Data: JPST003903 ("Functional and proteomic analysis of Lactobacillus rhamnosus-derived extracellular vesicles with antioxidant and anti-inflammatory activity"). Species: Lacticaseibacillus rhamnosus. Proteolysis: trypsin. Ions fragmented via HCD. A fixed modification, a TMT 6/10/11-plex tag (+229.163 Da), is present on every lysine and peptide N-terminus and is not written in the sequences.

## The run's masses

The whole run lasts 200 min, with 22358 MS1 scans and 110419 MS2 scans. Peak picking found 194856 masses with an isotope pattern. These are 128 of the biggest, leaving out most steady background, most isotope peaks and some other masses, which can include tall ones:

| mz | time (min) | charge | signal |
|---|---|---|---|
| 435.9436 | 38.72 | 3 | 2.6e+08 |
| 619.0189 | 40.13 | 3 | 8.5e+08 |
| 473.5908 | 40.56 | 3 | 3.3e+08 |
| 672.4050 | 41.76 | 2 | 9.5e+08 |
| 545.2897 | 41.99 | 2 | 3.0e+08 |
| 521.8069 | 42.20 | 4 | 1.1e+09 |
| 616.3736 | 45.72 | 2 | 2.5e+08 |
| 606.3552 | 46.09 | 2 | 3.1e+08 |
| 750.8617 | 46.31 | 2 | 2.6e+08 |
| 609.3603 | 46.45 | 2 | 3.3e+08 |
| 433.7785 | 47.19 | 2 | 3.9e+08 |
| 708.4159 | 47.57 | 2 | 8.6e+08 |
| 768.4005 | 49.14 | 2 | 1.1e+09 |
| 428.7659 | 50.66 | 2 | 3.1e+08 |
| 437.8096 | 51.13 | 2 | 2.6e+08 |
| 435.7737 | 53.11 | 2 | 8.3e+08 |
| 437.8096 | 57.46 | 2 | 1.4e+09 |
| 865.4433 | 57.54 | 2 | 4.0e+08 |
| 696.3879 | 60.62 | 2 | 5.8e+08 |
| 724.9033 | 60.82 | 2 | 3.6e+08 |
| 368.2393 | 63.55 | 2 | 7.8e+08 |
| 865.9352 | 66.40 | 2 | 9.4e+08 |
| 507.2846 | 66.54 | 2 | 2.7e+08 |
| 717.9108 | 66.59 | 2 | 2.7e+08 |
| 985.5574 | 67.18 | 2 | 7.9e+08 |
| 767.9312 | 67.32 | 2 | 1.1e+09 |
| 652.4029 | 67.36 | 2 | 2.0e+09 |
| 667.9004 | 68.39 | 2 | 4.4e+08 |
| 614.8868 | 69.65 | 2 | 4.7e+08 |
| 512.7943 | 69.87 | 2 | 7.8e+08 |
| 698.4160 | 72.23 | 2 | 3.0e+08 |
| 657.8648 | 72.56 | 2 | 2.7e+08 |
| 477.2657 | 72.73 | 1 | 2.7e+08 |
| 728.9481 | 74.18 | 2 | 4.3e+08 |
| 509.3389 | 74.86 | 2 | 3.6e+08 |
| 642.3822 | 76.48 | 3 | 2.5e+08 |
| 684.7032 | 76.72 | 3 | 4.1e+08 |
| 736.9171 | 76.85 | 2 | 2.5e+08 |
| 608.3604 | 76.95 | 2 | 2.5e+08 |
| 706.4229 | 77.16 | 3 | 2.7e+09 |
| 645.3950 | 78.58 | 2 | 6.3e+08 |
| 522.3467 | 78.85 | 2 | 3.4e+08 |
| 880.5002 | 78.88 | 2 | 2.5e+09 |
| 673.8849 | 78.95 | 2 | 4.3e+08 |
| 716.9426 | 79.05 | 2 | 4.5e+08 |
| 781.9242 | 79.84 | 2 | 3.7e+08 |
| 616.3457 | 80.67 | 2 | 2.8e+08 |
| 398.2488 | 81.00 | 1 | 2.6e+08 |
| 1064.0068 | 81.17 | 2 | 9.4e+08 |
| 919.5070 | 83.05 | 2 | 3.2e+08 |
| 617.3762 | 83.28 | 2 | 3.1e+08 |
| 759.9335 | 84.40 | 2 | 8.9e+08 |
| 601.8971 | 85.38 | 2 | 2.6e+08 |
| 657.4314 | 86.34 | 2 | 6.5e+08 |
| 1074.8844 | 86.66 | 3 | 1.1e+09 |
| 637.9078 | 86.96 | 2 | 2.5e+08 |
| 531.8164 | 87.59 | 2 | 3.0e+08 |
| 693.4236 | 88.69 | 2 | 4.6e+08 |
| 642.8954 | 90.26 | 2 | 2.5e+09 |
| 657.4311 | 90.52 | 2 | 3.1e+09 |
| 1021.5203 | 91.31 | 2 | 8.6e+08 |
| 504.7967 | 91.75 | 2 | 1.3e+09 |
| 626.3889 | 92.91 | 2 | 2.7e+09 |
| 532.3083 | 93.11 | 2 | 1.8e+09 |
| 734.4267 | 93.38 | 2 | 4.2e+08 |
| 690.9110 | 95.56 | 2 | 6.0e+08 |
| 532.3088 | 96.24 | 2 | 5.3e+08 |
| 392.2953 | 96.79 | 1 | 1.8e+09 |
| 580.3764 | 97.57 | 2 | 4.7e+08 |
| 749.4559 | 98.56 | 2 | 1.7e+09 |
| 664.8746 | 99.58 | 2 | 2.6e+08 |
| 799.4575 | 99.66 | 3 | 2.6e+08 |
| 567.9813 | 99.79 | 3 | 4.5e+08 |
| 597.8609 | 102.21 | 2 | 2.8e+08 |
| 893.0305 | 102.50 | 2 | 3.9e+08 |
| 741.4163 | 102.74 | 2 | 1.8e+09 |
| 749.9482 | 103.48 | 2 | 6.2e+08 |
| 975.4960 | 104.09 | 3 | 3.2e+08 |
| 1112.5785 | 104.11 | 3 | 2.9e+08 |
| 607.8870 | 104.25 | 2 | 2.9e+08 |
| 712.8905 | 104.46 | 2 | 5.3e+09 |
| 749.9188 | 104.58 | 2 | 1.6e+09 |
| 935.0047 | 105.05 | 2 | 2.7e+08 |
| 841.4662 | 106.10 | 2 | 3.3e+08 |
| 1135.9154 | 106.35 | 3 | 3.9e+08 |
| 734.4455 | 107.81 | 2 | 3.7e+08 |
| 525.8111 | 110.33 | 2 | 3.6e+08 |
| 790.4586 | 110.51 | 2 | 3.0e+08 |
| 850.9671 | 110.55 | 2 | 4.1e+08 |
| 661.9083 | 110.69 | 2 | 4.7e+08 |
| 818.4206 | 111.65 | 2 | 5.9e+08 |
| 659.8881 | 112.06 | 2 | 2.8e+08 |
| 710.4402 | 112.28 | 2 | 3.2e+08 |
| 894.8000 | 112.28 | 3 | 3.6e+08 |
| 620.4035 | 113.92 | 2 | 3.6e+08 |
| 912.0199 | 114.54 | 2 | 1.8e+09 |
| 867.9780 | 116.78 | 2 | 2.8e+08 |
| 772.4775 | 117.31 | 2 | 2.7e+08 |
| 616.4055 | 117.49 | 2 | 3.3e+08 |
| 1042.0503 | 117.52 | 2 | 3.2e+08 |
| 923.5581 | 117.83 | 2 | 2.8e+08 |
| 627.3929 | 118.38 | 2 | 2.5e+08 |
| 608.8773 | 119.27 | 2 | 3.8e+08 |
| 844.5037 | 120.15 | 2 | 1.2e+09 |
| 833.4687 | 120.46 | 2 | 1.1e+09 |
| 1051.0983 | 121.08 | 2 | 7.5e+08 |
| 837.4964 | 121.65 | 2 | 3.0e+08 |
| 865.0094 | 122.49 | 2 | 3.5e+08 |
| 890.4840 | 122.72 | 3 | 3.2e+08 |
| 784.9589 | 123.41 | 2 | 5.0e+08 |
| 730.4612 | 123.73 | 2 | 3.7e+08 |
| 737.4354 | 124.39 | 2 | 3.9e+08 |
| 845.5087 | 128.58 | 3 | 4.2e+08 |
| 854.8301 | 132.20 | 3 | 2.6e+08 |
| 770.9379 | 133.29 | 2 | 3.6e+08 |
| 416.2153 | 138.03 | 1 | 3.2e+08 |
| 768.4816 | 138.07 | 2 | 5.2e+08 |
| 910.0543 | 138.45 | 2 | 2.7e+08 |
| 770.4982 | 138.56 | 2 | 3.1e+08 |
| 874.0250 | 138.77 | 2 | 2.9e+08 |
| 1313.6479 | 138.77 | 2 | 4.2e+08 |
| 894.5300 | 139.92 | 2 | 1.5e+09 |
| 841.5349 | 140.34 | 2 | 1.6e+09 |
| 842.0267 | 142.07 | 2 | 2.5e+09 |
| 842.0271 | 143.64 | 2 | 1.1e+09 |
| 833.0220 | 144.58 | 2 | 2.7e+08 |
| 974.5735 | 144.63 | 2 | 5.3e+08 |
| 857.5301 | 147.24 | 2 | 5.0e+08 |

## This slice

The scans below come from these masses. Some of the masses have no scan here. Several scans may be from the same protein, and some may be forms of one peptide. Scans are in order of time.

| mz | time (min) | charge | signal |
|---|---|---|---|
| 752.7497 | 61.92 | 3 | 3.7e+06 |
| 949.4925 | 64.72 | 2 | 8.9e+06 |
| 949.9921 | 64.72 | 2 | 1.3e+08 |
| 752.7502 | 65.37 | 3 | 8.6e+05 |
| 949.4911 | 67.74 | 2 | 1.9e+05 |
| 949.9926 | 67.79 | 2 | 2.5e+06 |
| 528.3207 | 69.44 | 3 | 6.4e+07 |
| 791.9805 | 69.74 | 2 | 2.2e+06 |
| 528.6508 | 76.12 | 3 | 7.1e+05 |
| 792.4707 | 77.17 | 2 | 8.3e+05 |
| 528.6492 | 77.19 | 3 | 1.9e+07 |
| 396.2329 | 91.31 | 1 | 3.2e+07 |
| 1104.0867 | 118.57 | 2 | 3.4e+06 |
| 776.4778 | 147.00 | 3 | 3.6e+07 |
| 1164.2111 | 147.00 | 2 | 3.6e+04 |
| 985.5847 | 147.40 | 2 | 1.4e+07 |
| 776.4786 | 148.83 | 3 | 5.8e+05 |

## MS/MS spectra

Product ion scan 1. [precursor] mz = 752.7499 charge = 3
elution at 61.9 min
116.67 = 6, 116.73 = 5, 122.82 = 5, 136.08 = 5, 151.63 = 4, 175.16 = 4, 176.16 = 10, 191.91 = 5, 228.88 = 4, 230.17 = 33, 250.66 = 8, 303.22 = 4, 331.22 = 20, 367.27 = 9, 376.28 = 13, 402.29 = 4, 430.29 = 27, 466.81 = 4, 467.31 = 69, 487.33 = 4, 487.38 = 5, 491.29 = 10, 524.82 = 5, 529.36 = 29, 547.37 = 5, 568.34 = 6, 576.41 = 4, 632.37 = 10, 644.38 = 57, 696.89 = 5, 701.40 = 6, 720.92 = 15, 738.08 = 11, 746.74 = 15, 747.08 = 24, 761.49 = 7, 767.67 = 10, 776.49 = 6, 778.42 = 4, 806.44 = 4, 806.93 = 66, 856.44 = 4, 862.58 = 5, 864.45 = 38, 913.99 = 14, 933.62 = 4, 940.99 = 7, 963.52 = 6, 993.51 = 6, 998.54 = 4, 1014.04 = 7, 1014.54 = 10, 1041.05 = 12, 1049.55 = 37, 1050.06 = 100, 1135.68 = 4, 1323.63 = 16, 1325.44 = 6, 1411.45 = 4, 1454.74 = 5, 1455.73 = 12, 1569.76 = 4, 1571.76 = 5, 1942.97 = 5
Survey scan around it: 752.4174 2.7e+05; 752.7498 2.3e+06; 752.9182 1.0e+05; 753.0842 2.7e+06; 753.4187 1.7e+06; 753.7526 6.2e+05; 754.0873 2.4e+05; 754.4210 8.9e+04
Sequences that fit: {"TVVN(+0.98)GYEQSDAEKK": "very high, 99%"}
Peak assignments: 136.08 imm. Y; 230.17 intact tag; 303.22 a1; 331.22 b1; 367.27 y2(2+); 376.28 y1; 402.29 a2; 430.29 b2; 467.31 y4(2+); 524.82 y5(2+); 529.36 b3; 568.34 y6(2+); 632.37 y7(2+); 644.38 b4; 696.89 y8(2+); 701.40 b5; 746.74 parent-18(3+); 747.08 parent-17(3+); 778.42 y9(2+); 806.93 y10(2+); 862.58 y3; 864.45 y11(2+); 913.99 y12(2+); 933.62 y4; 940.99 b13(2+); 963.52 y13(2+); 993.51 b7; 1135.68 y6; 1323.63 b10

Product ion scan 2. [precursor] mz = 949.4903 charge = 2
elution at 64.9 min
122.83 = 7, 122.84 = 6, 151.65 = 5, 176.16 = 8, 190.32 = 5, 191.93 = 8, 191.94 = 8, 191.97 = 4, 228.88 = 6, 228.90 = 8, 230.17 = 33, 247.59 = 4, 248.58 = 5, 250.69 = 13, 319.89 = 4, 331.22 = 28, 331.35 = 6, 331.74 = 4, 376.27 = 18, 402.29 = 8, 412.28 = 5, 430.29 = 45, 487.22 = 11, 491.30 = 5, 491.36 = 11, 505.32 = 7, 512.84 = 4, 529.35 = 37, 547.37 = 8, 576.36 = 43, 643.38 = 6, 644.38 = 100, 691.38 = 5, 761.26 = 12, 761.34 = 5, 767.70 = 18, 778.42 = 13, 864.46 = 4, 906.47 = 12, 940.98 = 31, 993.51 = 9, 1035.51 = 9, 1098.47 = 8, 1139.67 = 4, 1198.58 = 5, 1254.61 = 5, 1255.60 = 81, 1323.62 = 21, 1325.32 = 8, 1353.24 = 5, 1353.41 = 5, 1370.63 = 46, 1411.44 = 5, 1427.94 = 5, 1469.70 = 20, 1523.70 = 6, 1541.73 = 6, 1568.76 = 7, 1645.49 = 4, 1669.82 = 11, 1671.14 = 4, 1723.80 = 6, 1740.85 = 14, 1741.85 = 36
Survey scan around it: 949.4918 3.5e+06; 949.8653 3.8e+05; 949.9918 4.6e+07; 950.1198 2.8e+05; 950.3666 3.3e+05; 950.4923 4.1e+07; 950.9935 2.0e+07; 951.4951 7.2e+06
Against scan 1, this peptide measures about 358.26 Da lighter. Shared peaks include scan 1's b1, b2, b3 and y1.
Sequences that fit: {"TVVNGYEQSDAEK": "high, 90%"}
Peak assignments: 230.17 intact tag; 331.22 b1; 376.27 y1; 402.29 a2; 412.28 b2-18; 430.29 b2; 505.32 y2; 529.35 b3; 576.36 y3; 691.38 y4; 778.42 y5; 906.47 y6; 940.98 parent-17(2+); 1035.51 y7; 1198.58 y8; 1255.60 y9

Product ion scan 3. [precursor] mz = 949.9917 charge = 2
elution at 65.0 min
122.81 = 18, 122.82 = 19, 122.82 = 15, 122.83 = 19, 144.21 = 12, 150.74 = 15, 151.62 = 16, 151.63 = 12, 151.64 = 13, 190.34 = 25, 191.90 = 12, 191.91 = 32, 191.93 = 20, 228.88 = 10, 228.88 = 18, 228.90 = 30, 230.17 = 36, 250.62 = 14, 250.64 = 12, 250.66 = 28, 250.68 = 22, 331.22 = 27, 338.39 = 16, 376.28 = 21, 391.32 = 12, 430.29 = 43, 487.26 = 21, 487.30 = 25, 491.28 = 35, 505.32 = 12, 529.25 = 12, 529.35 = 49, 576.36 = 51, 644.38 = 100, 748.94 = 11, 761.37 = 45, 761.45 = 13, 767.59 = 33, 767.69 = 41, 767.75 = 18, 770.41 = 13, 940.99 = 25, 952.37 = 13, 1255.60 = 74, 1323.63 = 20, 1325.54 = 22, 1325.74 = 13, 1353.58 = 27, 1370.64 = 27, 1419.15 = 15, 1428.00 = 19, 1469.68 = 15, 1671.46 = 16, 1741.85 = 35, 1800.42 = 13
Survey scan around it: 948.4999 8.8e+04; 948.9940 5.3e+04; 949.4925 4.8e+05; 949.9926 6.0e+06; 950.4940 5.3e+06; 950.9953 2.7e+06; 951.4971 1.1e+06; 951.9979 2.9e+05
Compared with scan 2, this peptide measures about 1.00 Da heavier. Recurring here: that scan's b1, b2, b3, y1, y2, y3 and y9.
Sequences that fit: {"TVVN(+0.98)GYEQSDAEK": "very high, 99%"}
Peak assignments: 230.17 intact tag; 331.22 b1; 376.28 y1; 430.29 b2; 505.32 y2; 529.35 b3; 576.36 y3; 644.38 b4; 940.99 parent-18(2+); 1255.60 y9; 1323.63 b10; 1353.58 y10-17; 1370.64 y10; 1469.68 y11

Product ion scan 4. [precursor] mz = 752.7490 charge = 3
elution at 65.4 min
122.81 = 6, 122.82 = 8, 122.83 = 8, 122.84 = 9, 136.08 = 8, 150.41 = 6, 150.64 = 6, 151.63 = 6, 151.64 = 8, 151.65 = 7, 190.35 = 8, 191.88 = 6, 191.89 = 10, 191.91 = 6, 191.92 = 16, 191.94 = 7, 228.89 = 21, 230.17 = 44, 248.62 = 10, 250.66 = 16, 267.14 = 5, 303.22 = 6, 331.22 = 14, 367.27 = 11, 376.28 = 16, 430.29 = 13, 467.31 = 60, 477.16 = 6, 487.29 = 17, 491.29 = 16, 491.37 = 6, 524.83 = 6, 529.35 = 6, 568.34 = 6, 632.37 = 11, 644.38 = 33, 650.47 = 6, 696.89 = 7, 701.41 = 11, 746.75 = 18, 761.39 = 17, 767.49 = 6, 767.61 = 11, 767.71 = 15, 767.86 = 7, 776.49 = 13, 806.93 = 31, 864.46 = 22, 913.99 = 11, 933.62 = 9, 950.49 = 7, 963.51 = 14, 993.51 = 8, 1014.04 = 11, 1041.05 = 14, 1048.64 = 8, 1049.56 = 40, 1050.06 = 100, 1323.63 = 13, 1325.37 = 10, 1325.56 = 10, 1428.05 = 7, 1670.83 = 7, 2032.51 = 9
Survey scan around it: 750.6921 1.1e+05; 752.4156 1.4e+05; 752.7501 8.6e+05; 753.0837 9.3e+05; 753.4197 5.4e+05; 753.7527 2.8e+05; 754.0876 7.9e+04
The same precursor as scan 1, but 4 min later. The peaks in common include that scan's y4(2+), y5(2+), y6(2+), y7(2+), y8(2+), y10(2+), y12(2+) and y13(2+).
Sequences that fit: {"TVVN(+0.98)GYEQSDAEKK": "very high, 99%"}
Peak assignments: 136.08 imm. Y; 230.17 intact tag; 303.22 a1; 331.22 b1; 367.27 y2(2+); 376.28 y1; 430.29 b2; 467.31 y4(2+); 524.83 y5(2+); 529.35 b3; 568.34 y6(2+); 632.37 y7(2+); 644.38 b4; 696.89 y8(2+); 701.41 b5; 746.75 parent-18(3+); 806.93 y10(2+); 864.46 b6; 913.99 y12(2+); 933.62 y4; 963.51 y13(2+); 993.51 b7; 1048.64 y5; 1323.63 b10

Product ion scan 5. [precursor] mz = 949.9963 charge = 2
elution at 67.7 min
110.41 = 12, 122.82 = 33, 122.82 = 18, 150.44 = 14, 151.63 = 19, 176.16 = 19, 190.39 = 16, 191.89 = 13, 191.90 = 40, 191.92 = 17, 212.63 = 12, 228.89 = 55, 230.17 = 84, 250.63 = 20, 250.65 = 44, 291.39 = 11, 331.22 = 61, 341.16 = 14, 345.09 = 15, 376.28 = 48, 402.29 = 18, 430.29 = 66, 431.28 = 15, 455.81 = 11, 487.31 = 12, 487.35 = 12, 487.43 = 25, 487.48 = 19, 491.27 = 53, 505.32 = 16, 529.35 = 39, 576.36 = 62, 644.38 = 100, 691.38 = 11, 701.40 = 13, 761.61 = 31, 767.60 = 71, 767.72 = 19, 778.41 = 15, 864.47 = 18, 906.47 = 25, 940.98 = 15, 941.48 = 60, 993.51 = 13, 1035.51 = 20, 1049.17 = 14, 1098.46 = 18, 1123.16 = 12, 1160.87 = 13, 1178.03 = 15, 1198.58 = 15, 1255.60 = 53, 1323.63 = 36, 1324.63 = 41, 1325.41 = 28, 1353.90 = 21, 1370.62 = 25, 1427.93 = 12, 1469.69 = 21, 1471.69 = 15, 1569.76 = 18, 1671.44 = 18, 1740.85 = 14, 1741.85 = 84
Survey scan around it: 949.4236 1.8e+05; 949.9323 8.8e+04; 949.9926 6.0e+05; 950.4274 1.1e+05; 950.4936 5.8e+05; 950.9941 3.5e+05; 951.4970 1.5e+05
The same precursor as scan 3, but 3 min later. The peaks in common include that scan's b4, b10, y1, y2, y3, y9, y10 and y11.
Sequences that fit: {"TVVN(+0.98)GYEQSDAEK": "very high, 99%"}
Peak assignments: 230.17 intact tag; 331.22 b1; 376.28 y1; 402.29 a2; 430.29 b2; 487.31 y2-18; 505.32 y2; 529.35 b3; 576.36 y3; 644.38 b4; 691.38 y4; 701.40 b5; 778.41 y5; 864.47 b6; 906.47 y6; 940.98 parent-18(2+); 941.48 parent-17(2+); 993.51 b7; 1035.51 y7; 1198.58 y8; 1255.60 y9; 1323.63 b10; 1324.63 b10 iso1; 1370.62 y10; 1469.69 y11

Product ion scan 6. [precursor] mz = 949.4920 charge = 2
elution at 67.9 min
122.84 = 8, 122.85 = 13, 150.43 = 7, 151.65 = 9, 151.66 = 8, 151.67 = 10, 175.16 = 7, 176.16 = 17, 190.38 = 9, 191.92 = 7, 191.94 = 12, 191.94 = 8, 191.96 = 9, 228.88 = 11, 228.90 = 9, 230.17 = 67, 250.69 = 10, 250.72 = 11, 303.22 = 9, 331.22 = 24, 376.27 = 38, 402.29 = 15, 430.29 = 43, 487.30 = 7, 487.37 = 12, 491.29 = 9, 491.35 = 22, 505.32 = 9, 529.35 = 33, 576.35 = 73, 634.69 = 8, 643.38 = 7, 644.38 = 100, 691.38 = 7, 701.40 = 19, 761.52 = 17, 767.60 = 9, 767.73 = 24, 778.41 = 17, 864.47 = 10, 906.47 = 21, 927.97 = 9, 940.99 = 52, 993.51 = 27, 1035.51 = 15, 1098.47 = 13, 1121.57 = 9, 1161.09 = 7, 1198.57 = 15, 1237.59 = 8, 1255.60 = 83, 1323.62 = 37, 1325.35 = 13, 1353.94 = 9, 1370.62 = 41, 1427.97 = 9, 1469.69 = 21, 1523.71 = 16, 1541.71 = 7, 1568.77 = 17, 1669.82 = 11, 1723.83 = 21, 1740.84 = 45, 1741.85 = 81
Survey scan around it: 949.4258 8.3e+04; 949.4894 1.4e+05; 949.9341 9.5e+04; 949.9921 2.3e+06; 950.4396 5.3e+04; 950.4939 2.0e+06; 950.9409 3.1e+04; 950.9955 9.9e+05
Same precursor as scan 2, but 3 min later. Recurring here: that scan's y2, y3, y4, y5, y6, y7, y8 and y9.
Sequences that fit: {"TVVNGYEQSDAEK": "high, 90%"}
Peak assignments: 230.17 intact tag; 303.22 a1; 331.22 b1; 376.27 y1; 402.29 a2; 430.29 b2; 505.32 y2; 529.35 b3; 576.35 y3; 691.38 y4; 778.41 y5; 906.47 y6; 940.99 parent-17(2+); 1035.51 y7; 1198.57 y8; 1237.59 y9-18; 1255.60 y9

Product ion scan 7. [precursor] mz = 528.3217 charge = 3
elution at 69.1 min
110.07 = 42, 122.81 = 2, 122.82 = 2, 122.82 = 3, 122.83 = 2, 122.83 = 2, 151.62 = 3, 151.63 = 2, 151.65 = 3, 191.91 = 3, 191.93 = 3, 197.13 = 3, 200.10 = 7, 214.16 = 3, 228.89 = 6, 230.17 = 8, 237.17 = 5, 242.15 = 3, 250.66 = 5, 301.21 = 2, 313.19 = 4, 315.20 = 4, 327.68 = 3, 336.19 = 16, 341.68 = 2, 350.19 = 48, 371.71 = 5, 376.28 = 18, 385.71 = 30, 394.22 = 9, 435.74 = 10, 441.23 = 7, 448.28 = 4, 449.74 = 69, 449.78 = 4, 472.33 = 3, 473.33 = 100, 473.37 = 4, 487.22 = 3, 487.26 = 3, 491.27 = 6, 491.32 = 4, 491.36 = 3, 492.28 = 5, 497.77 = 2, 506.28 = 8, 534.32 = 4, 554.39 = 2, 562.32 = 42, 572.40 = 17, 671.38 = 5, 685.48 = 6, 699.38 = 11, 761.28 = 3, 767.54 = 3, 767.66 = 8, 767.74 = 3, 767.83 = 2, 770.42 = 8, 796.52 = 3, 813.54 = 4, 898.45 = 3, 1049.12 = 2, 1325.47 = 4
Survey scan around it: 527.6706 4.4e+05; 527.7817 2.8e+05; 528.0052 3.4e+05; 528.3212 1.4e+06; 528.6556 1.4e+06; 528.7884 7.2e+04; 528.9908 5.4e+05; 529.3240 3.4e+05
Sequences that fit: {"AFNHAQIVPK": "very high, 99%"}
Peak assignments: 110.07 imm. H; 197.13 internal VP; 200.10 internal AQ; 214.16 internal QI-28; 230.17 intact tag; 237.17 y2(2+); 242.15 internal QI; 301.21 b1; 313.19 internal AQI; 341.68 b4-17(2+); 350.19 b4(2+); 376.28 y1; 385.71 b5(2+); 441.23 b6-17(2+); 448.28 b2; 449.74 b6(2+); 473.33 y2; 497.77 b7-17(2+); 506.28 b7(2+); 534.32 a3; 554.39 y3-18; 562.32 b3; 572.40 y3; 671.38 a4; 685.48 y4; 699.38 b4; 770.42 b5; 796.52 y5-17; 813.54 y5

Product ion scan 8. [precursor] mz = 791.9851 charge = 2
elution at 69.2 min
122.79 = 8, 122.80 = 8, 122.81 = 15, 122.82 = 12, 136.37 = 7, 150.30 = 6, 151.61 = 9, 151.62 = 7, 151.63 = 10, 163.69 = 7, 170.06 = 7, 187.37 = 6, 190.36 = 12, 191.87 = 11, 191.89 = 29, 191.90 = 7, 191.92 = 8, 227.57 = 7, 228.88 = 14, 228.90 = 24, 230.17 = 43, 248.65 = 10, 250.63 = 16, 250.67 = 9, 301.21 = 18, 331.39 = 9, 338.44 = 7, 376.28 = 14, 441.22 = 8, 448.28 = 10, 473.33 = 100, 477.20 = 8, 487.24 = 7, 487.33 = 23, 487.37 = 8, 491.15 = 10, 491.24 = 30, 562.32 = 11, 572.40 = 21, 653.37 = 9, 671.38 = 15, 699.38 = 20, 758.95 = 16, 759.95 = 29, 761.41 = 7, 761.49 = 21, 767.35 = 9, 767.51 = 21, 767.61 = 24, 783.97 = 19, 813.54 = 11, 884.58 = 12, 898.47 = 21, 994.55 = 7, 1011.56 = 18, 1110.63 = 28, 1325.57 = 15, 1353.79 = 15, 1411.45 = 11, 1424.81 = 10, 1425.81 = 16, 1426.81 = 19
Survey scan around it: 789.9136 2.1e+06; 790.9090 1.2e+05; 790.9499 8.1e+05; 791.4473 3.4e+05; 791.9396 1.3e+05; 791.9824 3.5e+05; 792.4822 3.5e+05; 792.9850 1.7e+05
Same neutral mass as scan 7, in a different charge state and at about the same time. The peaks in common include scan 7's b1, b2, b3, b4, y1, y2, y3 and y5.
Sequences that fit: {"AFNHAQIVPK": "high, 90%"}
Peak assignments: 230.17 intact tag; 301.21 b1; 376.28 y1; 441.22 b6-17(2+); 448.28 b2; 473.33 y2; 562.32 b3; 572.40 y3; 671.38 a4; 699.38 b4; 813.54 y5; 884.58 y6; 898.47 b6; 1011.56 b7; 1110.63 b8

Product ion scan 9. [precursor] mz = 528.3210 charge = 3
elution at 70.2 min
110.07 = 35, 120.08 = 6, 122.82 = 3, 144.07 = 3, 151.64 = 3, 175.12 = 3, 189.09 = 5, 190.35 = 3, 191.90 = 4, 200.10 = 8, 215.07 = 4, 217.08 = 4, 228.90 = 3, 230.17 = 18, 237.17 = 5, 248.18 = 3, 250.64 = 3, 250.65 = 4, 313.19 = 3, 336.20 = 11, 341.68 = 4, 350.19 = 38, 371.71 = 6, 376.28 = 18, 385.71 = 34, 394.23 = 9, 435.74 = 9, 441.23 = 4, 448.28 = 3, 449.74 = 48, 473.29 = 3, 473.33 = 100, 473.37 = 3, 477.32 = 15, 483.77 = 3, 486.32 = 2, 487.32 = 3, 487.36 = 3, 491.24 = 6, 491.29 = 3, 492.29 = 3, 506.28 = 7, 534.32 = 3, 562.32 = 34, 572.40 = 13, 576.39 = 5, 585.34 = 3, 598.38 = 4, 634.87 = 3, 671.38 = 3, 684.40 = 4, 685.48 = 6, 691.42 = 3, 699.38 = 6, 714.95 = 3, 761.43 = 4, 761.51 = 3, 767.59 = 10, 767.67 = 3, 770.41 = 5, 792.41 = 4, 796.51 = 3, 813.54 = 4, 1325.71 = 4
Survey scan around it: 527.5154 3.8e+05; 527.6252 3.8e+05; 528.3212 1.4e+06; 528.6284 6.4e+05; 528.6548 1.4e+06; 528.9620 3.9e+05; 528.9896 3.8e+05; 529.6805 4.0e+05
Same precursor as scan 7. The peaks in common include scan 7's b6(2+), b7(2+), y1, y2, y2(2+), y3, y4 and y5.
Sequences that fit: {"AFNHAQIVPK": "very high, 99%"}
Peak assignments: 110.07 imm. H; 120.08 imm. F; 200.10 internal AQ; 230.17 intact tag; 237.17 y2(2+); 313.19 internal AQI; 341.68 b4-17(2+); 350.19 b4(2+); 376.28 y1; 385.71 b5(2+); 441.23 b6-17(2+); 448.28 b2; 449.74 b6(2+); 473.33 y2; 506.28 b7(2+); 534.32 a3; 562.32 b3; 572.40 y3; 671.38 a4; 685.48 y4; 699.38 b4; 770.41 b5; 796.51 y5-17; 813.54 y5

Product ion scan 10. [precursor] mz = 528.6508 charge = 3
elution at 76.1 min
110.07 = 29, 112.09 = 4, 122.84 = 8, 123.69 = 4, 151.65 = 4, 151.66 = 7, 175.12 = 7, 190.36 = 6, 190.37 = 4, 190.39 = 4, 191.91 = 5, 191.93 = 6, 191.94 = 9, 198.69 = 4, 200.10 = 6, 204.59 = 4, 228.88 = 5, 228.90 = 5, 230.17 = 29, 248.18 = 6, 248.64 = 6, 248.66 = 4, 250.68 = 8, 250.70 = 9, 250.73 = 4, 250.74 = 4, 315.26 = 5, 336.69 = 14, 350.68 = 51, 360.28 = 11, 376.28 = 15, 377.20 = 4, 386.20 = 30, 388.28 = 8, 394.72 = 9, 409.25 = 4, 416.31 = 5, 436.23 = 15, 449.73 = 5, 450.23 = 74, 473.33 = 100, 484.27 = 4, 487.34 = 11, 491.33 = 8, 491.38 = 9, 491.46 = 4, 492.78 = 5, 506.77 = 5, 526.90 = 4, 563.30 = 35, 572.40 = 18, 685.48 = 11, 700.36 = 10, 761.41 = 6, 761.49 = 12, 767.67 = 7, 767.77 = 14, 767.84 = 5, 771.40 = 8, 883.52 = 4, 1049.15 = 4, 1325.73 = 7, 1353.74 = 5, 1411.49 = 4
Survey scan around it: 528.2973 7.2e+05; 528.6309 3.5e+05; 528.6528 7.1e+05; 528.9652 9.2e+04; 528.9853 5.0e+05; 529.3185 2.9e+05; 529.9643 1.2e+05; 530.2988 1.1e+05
Relative to scan 8, the neutral mass is about 0.97 Da heavier. Shared peaks include scan 8's y1, y2 and y3. Moved by the same mass: that scan's b3 to 563.30, b4 to 700.36.
Sequences that fit: {"AFN(+0.98)HAQIVPK": "high, 95%"}
Peak assignments: 110.07 imm. H; 200.10 internal AQ; 230.17 intact tag; 350.68 b4(2+); 376.28 y1; 377.20 b5-18(2+); 386.20 b5(2+); 450.23 b6(2+); 473.33 y2; 506.77 b7(2+); 563.30 b3; 572.40 y3; 685.48 y4; 700.36 b4; 771.40 b5

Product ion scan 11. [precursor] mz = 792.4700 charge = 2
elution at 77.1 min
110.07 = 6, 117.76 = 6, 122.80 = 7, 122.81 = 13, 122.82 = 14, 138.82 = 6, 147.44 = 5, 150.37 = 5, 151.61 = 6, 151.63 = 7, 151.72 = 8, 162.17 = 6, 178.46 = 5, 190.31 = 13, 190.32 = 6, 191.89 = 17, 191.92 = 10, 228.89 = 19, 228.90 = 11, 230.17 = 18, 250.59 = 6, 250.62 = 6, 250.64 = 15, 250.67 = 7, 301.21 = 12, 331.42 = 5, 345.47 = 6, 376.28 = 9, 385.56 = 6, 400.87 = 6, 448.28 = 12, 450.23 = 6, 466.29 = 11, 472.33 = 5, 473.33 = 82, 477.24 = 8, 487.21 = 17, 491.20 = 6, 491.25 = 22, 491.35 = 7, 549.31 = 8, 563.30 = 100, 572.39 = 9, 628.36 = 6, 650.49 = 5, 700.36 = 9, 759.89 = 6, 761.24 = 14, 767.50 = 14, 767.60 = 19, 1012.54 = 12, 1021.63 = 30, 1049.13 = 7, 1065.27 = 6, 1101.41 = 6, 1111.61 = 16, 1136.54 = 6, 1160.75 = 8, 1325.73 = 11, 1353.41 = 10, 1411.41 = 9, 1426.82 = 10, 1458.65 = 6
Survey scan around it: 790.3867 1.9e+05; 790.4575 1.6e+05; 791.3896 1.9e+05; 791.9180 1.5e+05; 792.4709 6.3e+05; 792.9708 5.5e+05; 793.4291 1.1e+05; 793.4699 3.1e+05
Same neutral mass as scan 10, in a different charge state. Shared peaks include scan 10's b3, b4, b6(2+), y1, y2 and y3.
Sequences that fit: {"AFN(+0.98)HAQIVPK": "very high, 99%"}
Peak assignments: 110.07 imm. H; 230.17 intact tag; 301.21 b1; 376.28 y1; 448.28 b2; 450.23 b6(2+); 473.33 y2; 563.30 b3; 572.39 y3; 700.36 b4; 1012.54 b7; 1021.63 y7; 1111.61 b8

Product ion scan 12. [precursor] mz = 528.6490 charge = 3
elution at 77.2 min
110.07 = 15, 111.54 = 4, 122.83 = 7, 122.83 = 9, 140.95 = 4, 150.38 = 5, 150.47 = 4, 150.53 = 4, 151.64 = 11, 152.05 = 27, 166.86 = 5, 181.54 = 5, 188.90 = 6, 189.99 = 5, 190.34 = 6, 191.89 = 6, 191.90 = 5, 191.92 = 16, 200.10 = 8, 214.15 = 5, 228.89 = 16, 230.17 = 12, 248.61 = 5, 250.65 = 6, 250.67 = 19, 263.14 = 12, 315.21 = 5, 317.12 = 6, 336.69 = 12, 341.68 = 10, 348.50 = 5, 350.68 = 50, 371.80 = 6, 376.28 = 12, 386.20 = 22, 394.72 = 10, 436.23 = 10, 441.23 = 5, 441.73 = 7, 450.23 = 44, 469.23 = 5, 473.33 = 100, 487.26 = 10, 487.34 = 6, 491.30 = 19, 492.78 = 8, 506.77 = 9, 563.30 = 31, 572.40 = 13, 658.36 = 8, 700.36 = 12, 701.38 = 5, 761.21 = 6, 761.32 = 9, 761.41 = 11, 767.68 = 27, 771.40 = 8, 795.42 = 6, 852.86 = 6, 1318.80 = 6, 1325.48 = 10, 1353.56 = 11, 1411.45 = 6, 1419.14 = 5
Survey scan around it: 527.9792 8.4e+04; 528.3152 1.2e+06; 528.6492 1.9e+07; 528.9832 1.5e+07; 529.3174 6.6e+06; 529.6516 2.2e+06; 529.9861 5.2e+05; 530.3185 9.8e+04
The same neutral mass as scan 11, at another charge and at about the same time. Recurring here: that scan's b3, b4, b6(2+), y1, y2 and y3.
Sequences that fit: {"AFN(+0.98)HAQIVPK": "high, 95%"}
Peak assignments: 110.07 imm. H; 200.10 internal AQ; 230.17 intact tag; 341.68 b4-18(2+); 350.68 b4(2+); 376.28 y1; 386.20 b5(2+); 441.23 b6-18(2+); 450.23 b6(2+); 473.33 y2; 506.77 b7(2+); 563.30 b3; 572.40 y3; 700.36 b4; 771.40 b5

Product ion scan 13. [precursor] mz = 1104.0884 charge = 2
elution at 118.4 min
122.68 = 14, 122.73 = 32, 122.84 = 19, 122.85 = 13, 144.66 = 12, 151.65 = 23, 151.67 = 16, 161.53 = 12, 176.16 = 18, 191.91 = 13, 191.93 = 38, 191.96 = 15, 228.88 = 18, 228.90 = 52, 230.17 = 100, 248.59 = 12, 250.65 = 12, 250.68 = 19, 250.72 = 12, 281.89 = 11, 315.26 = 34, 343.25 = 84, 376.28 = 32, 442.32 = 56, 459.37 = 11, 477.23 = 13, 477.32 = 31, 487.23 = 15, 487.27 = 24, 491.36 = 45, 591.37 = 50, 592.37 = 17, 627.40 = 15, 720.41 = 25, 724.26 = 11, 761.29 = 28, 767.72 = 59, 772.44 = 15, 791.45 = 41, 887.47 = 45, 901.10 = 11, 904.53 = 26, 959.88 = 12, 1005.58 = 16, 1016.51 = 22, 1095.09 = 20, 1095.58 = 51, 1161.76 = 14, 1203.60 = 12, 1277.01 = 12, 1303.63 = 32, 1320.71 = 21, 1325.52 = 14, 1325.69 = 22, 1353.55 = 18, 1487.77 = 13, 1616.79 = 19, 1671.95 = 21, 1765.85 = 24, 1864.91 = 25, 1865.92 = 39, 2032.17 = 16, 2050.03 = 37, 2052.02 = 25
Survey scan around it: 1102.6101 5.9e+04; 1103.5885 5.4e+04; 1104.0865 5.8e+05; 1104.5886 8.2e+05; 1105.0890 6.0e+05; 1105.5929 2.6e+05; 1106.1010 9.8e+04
Sequences that fit: {"IVGGSEDEWTLAENTK": "very high, 99%"}
Peak assignments: 230.17 intact tag; 315.26 a1; 343.25 b1; 376.28 y1; 442.32 b2; 477.32 y2; 591.37 y3; 720.41 y4; 772.44 b6; 791.45 y5; 887.47 b7; 904.53 y6; 1005.58 y7; 1016.51 b8; 1095.09 parent-18(2+); 1095.58 parent-17(2+); 1303.63 b10; 1320.71 y9; 1487.77 b12; 1616.79 b13; 1765.85 y14; 1864.91 y15; 1865.92 y15 iso1

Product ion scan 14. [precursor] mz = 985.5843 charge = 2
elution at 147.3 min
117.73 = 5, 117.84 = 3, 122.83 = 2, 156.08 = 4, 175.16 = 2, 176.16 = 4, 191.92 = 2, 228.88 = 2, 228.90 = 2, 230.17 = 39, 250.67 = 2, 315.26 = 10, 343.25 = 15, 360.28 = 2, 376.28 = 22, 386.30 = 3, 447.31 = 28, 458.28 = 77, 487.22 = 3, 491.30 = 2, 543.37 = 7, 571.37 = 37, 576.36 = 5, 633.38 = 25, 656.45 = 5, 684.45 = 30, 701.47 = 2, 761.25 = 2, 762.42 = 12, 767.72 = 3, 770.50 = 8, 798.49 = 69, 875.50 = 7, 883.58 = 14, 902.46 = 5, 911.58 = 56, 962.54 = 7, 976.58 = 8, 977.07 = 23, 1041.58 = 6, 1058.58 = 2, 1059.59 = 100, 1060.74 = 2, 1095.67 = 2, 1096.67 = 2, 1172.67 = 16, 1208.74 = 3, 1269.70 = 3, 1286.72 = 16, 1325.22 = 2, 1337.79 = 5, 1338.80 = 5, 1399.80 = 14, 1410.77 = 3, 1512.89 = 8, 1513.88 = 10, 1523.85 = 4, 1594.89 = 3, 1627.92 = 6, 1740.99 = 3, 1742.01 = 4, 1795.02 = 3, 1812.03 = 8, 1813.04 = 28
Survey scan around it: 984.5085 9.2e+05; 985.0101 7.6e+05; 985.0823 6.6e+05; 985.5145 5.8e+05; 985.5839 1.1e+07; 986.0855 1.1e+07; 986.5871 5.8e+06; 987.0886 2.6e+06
Sequences that fit: {"LDILNLPSLEGEAK": "very high, 99%"}
Peak assignments: 230.17 intact tag; 315.26 a1; 343.25 b1; 376.28 y1; 447.31 y2; 458.28 b2; 543.37 a3; 571.37 b3; 576.36 y3; 633.38 y4; 656.45 a4; 684.45 b4; 762.42 y5; 770.50 a5; 798.49 b5; 875.50 y6; 883.58 a6; 911.58 b6; 962.54 y7; 976.58 parent-18(2+); 977.07 parent-17(2+); 1041.58 y8-18; 1059.59 y8; 1095.67 b8; 1096.67 b8 iso1; 1172.67 y9; 1208.74 b9; 1269.70 y10-17; 1286.72 y10; 1337.79 b10; 1338.80 b10 iso1; 1399.80 y11; 1512.89 y12; 1513.88 y12 iso1; 1523.85 b12; 1594.89 b13; 1627.92 y13

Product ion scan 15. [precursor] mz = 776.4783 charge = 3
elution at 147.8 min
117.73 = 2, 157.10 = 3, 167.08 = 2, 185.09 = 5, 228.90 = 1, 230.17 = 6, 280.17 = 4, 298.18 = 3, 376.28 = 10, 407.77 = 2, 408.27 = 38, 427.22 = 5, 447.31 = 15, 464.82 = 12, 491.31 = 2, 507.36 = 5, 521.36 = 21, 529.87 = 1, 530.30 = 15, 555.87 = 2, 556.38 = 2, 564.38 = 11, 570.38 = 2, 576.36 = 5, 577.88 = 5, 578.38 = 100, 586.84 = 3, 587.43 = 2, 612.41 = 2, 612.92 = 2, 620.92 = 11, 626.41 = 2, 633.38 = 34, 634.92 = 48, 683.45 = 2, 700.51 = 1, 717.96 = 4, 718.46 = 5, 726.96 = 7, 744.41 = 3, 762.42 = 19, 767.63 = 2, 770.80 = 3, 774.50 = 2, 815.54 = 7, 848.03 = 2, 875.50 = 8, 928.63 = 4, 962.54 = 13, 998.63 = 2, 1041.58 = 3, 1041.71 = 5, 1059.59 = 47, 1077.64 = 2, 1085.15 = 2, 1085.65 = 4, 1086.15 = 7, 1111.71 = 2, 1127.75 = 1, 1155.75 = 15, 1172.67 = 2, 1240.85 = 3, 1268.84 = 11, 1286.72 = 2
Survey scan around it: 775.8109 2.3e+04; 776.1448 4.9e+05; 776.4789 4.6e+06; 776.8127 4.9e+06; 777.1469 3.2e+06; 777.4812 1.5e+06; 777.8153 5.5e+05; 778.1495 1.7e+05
Against scan 14, the neutral mass is about 357.26 Da heavier. The peaks in common include that scan's y3, y4, y5, y6, y7, y8, y9 and y10. Moved by the same mass: scan 14's b1 to 700.51 (b2 here), b2 to 815.54 (b3 here), b3 to 928.63 (b4 here), b4 to 1041.71 (b5 here), b5 to 1155.75 (b6 here).
Sequences that fit: {"KLDILNLPSLEGEAK": "very high, 99%"}
Peak assignments: 157.10 internal PS-28; 167.08 internal PS-18; 185.09 internal PS; 230.17 intact tag; 280.17 y3-17(2+); 298.18 internal LPS; 376.28 y1; 408.27 b3(2+); 427.22 internal PSLE; 447.31 y2; 464.82 b4(2+); 521.36 b5(2+); 530.30 y8(2+); 576.36 y3; 578.38 b6(2+); 586.84 y9(2+); 587.43 b1; 626.41 b7-17(2+); 633.38 y4; 634.92 b7(2+); 683.45 b8(2+); 700.51 b2; 717.96 b9-18(2+); 718.46 b9-17(2+); 726.96 b9(2+); 744.41 y5-18; 762.42 y5; 770.80 parent-17(3+); 774.50 b10-18(2+); 815.54 b3; 848.03 b11(2+); 875.50 y6; 928.63 b4; 962.54 y7; 1041.58 y8-18; 1041.71 b5; 1059.59 y8; 1127.75 a6; 1155.75 b6; 1172.67 y9; 1268.84 b7; 1286.72 y10

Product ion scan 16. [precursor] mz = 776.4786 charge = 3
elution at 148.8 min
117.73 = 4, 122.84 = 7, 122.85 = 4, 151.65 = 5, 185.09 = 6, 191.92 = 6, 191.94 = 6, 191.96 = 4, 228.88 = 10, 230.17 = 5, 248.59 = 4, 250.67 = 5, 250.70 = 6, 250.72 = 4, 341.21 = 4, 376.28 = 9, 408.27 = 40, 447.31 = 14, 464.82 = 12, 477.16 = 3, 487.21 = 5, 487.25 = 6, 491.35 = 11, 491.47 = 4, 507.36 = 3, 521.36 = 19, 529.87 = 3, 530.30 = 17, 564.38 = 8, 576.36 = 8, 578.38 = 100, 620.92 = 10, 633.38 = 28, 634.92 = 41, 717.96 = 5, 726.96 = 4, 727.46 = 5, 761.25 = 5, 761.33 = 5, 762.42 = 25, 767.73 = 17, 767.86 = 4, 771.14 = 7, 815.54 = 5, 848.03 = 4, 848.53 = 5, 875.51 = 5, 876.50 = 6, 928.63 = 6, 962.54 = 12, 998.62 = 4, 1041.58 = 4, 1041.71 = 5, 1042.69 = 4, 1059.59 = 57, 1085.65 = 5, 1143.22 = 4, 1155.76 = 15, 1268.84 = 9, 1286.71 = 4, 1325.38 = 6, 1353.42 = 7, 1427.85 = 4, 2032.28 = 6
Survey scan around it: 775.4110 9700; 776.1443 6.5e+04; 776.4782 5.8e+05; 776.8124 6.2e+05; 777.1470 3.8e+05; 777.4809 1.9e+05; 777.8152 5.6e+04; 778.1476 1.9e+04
Same precursor as scan 15. Shared peaks include that scan's y3, y4, y5, y6, y7, y8, y8(2+) and y10.
Sequences that fit: {"KLDILNLPSLEGEAK": "very high, 99%"}
Peak assignments: 185.09 internal PS; 230.17 intact tag; 376.28 y1; 408.27 b3(2+); 447.31 y2; 464.82 b4(2+); 521.36 b5(2+); 530.30 y8(2+); 576.36 y3; 578.38 b6(2+); 633.38 y4; 634.92 b7(2+); 717.96 b9-18(2+); 726.96 b9(2+); 727.46 b9(2+) iso1; 762.42 y5; 815.54 b3; 848.03 b11(2+); 848.53 b11(2+) iso1; 875.51 y6; 928.63 b4; 962.54 y7; 1041.58 y8-18; 1041.71 b5; 1059.59 y8; 1155.76 b6; 1268.84 b7; 1286.71 y10

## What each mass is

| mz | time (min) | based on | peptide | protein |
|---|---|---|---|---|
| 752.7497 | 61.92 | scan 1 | TVVN(+0.98)GYEQSDAEKK | L-lactate oxidase (A0AB74IAN4) |
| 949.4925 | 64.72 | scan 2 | TVVNGYEQSDAEK | L-lactate oxidase (A0AB74IAN4) |
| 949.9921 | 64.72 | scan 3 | TVVN(+0.98)GYEQSDAEK | L-lactate oxidase (A0AB74IAN4) |
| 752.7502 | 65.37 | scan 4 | TVVN(+0.98)GYEQSDAEKK | L-lactate oxidase (A0AB74IAN4) |
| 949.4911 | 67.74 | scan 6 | TVVNGYEQSDAEK | L-lactate oxidase (A0AB74IAN4) |
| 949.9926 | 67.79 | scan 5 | TVVN(+0.98)GYEQSDAEK | L-lactate oxidase (A0AB74IAN4) |
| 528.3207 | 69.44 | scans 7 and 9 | AFNHAQIVPK | L-lactate oxidase (A0AB74IAN4) |
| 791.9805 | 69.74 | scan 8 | AFNHAQIVPK | L-lactate oxidase (A0AB74IAN4) |
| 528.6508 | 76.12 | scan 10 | AFN(+0.98)HAQIVPK | L-lactate oxidase (A0AB74IAN4) |
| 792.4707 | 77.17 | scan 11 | AFN(+0.98)HAQIVPK | L-lactate oxidase (A0AB74IAN4) |
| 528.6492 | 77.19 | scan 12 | AFN(+0.98)HAQIVPK | L-lactate oxidase (A0AB74IAN4) |
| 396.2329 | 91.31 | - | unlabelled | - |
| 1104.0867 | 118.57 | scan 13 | IVGGSEDEWTLAENTK | L-lactate oxidase (A0AB74IAN4) |
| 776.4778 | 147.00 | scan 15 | KLDILNLPSLEGEAK | L-lactate oxidase (A0AB74IAN4) |
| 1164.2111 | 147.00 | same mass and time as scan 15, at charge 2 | KLDILNLPSLEGEAK | L-lactate oxidase (A0AB74IAN4) |
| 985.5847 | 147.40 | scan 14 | LDILNLPSLEGEAK | L-lactate oxidase (A0AB74IAN4) |
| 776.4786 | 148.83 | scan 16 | KLDILNLPSLEGEAK | L-lactate oxidase (A0AB74IAN4) |

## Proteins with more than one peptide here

- Scans 1, 2, 3, 4, 5, 6, 7, 8, 9, 10, 11, 12, 13, 14, 15 and 16: 6 peptides of L-lactate oxidase (E6L36_03015, A0AB74IAN4). These scans cover residues 2-29 and 40-65 of its 371 residues.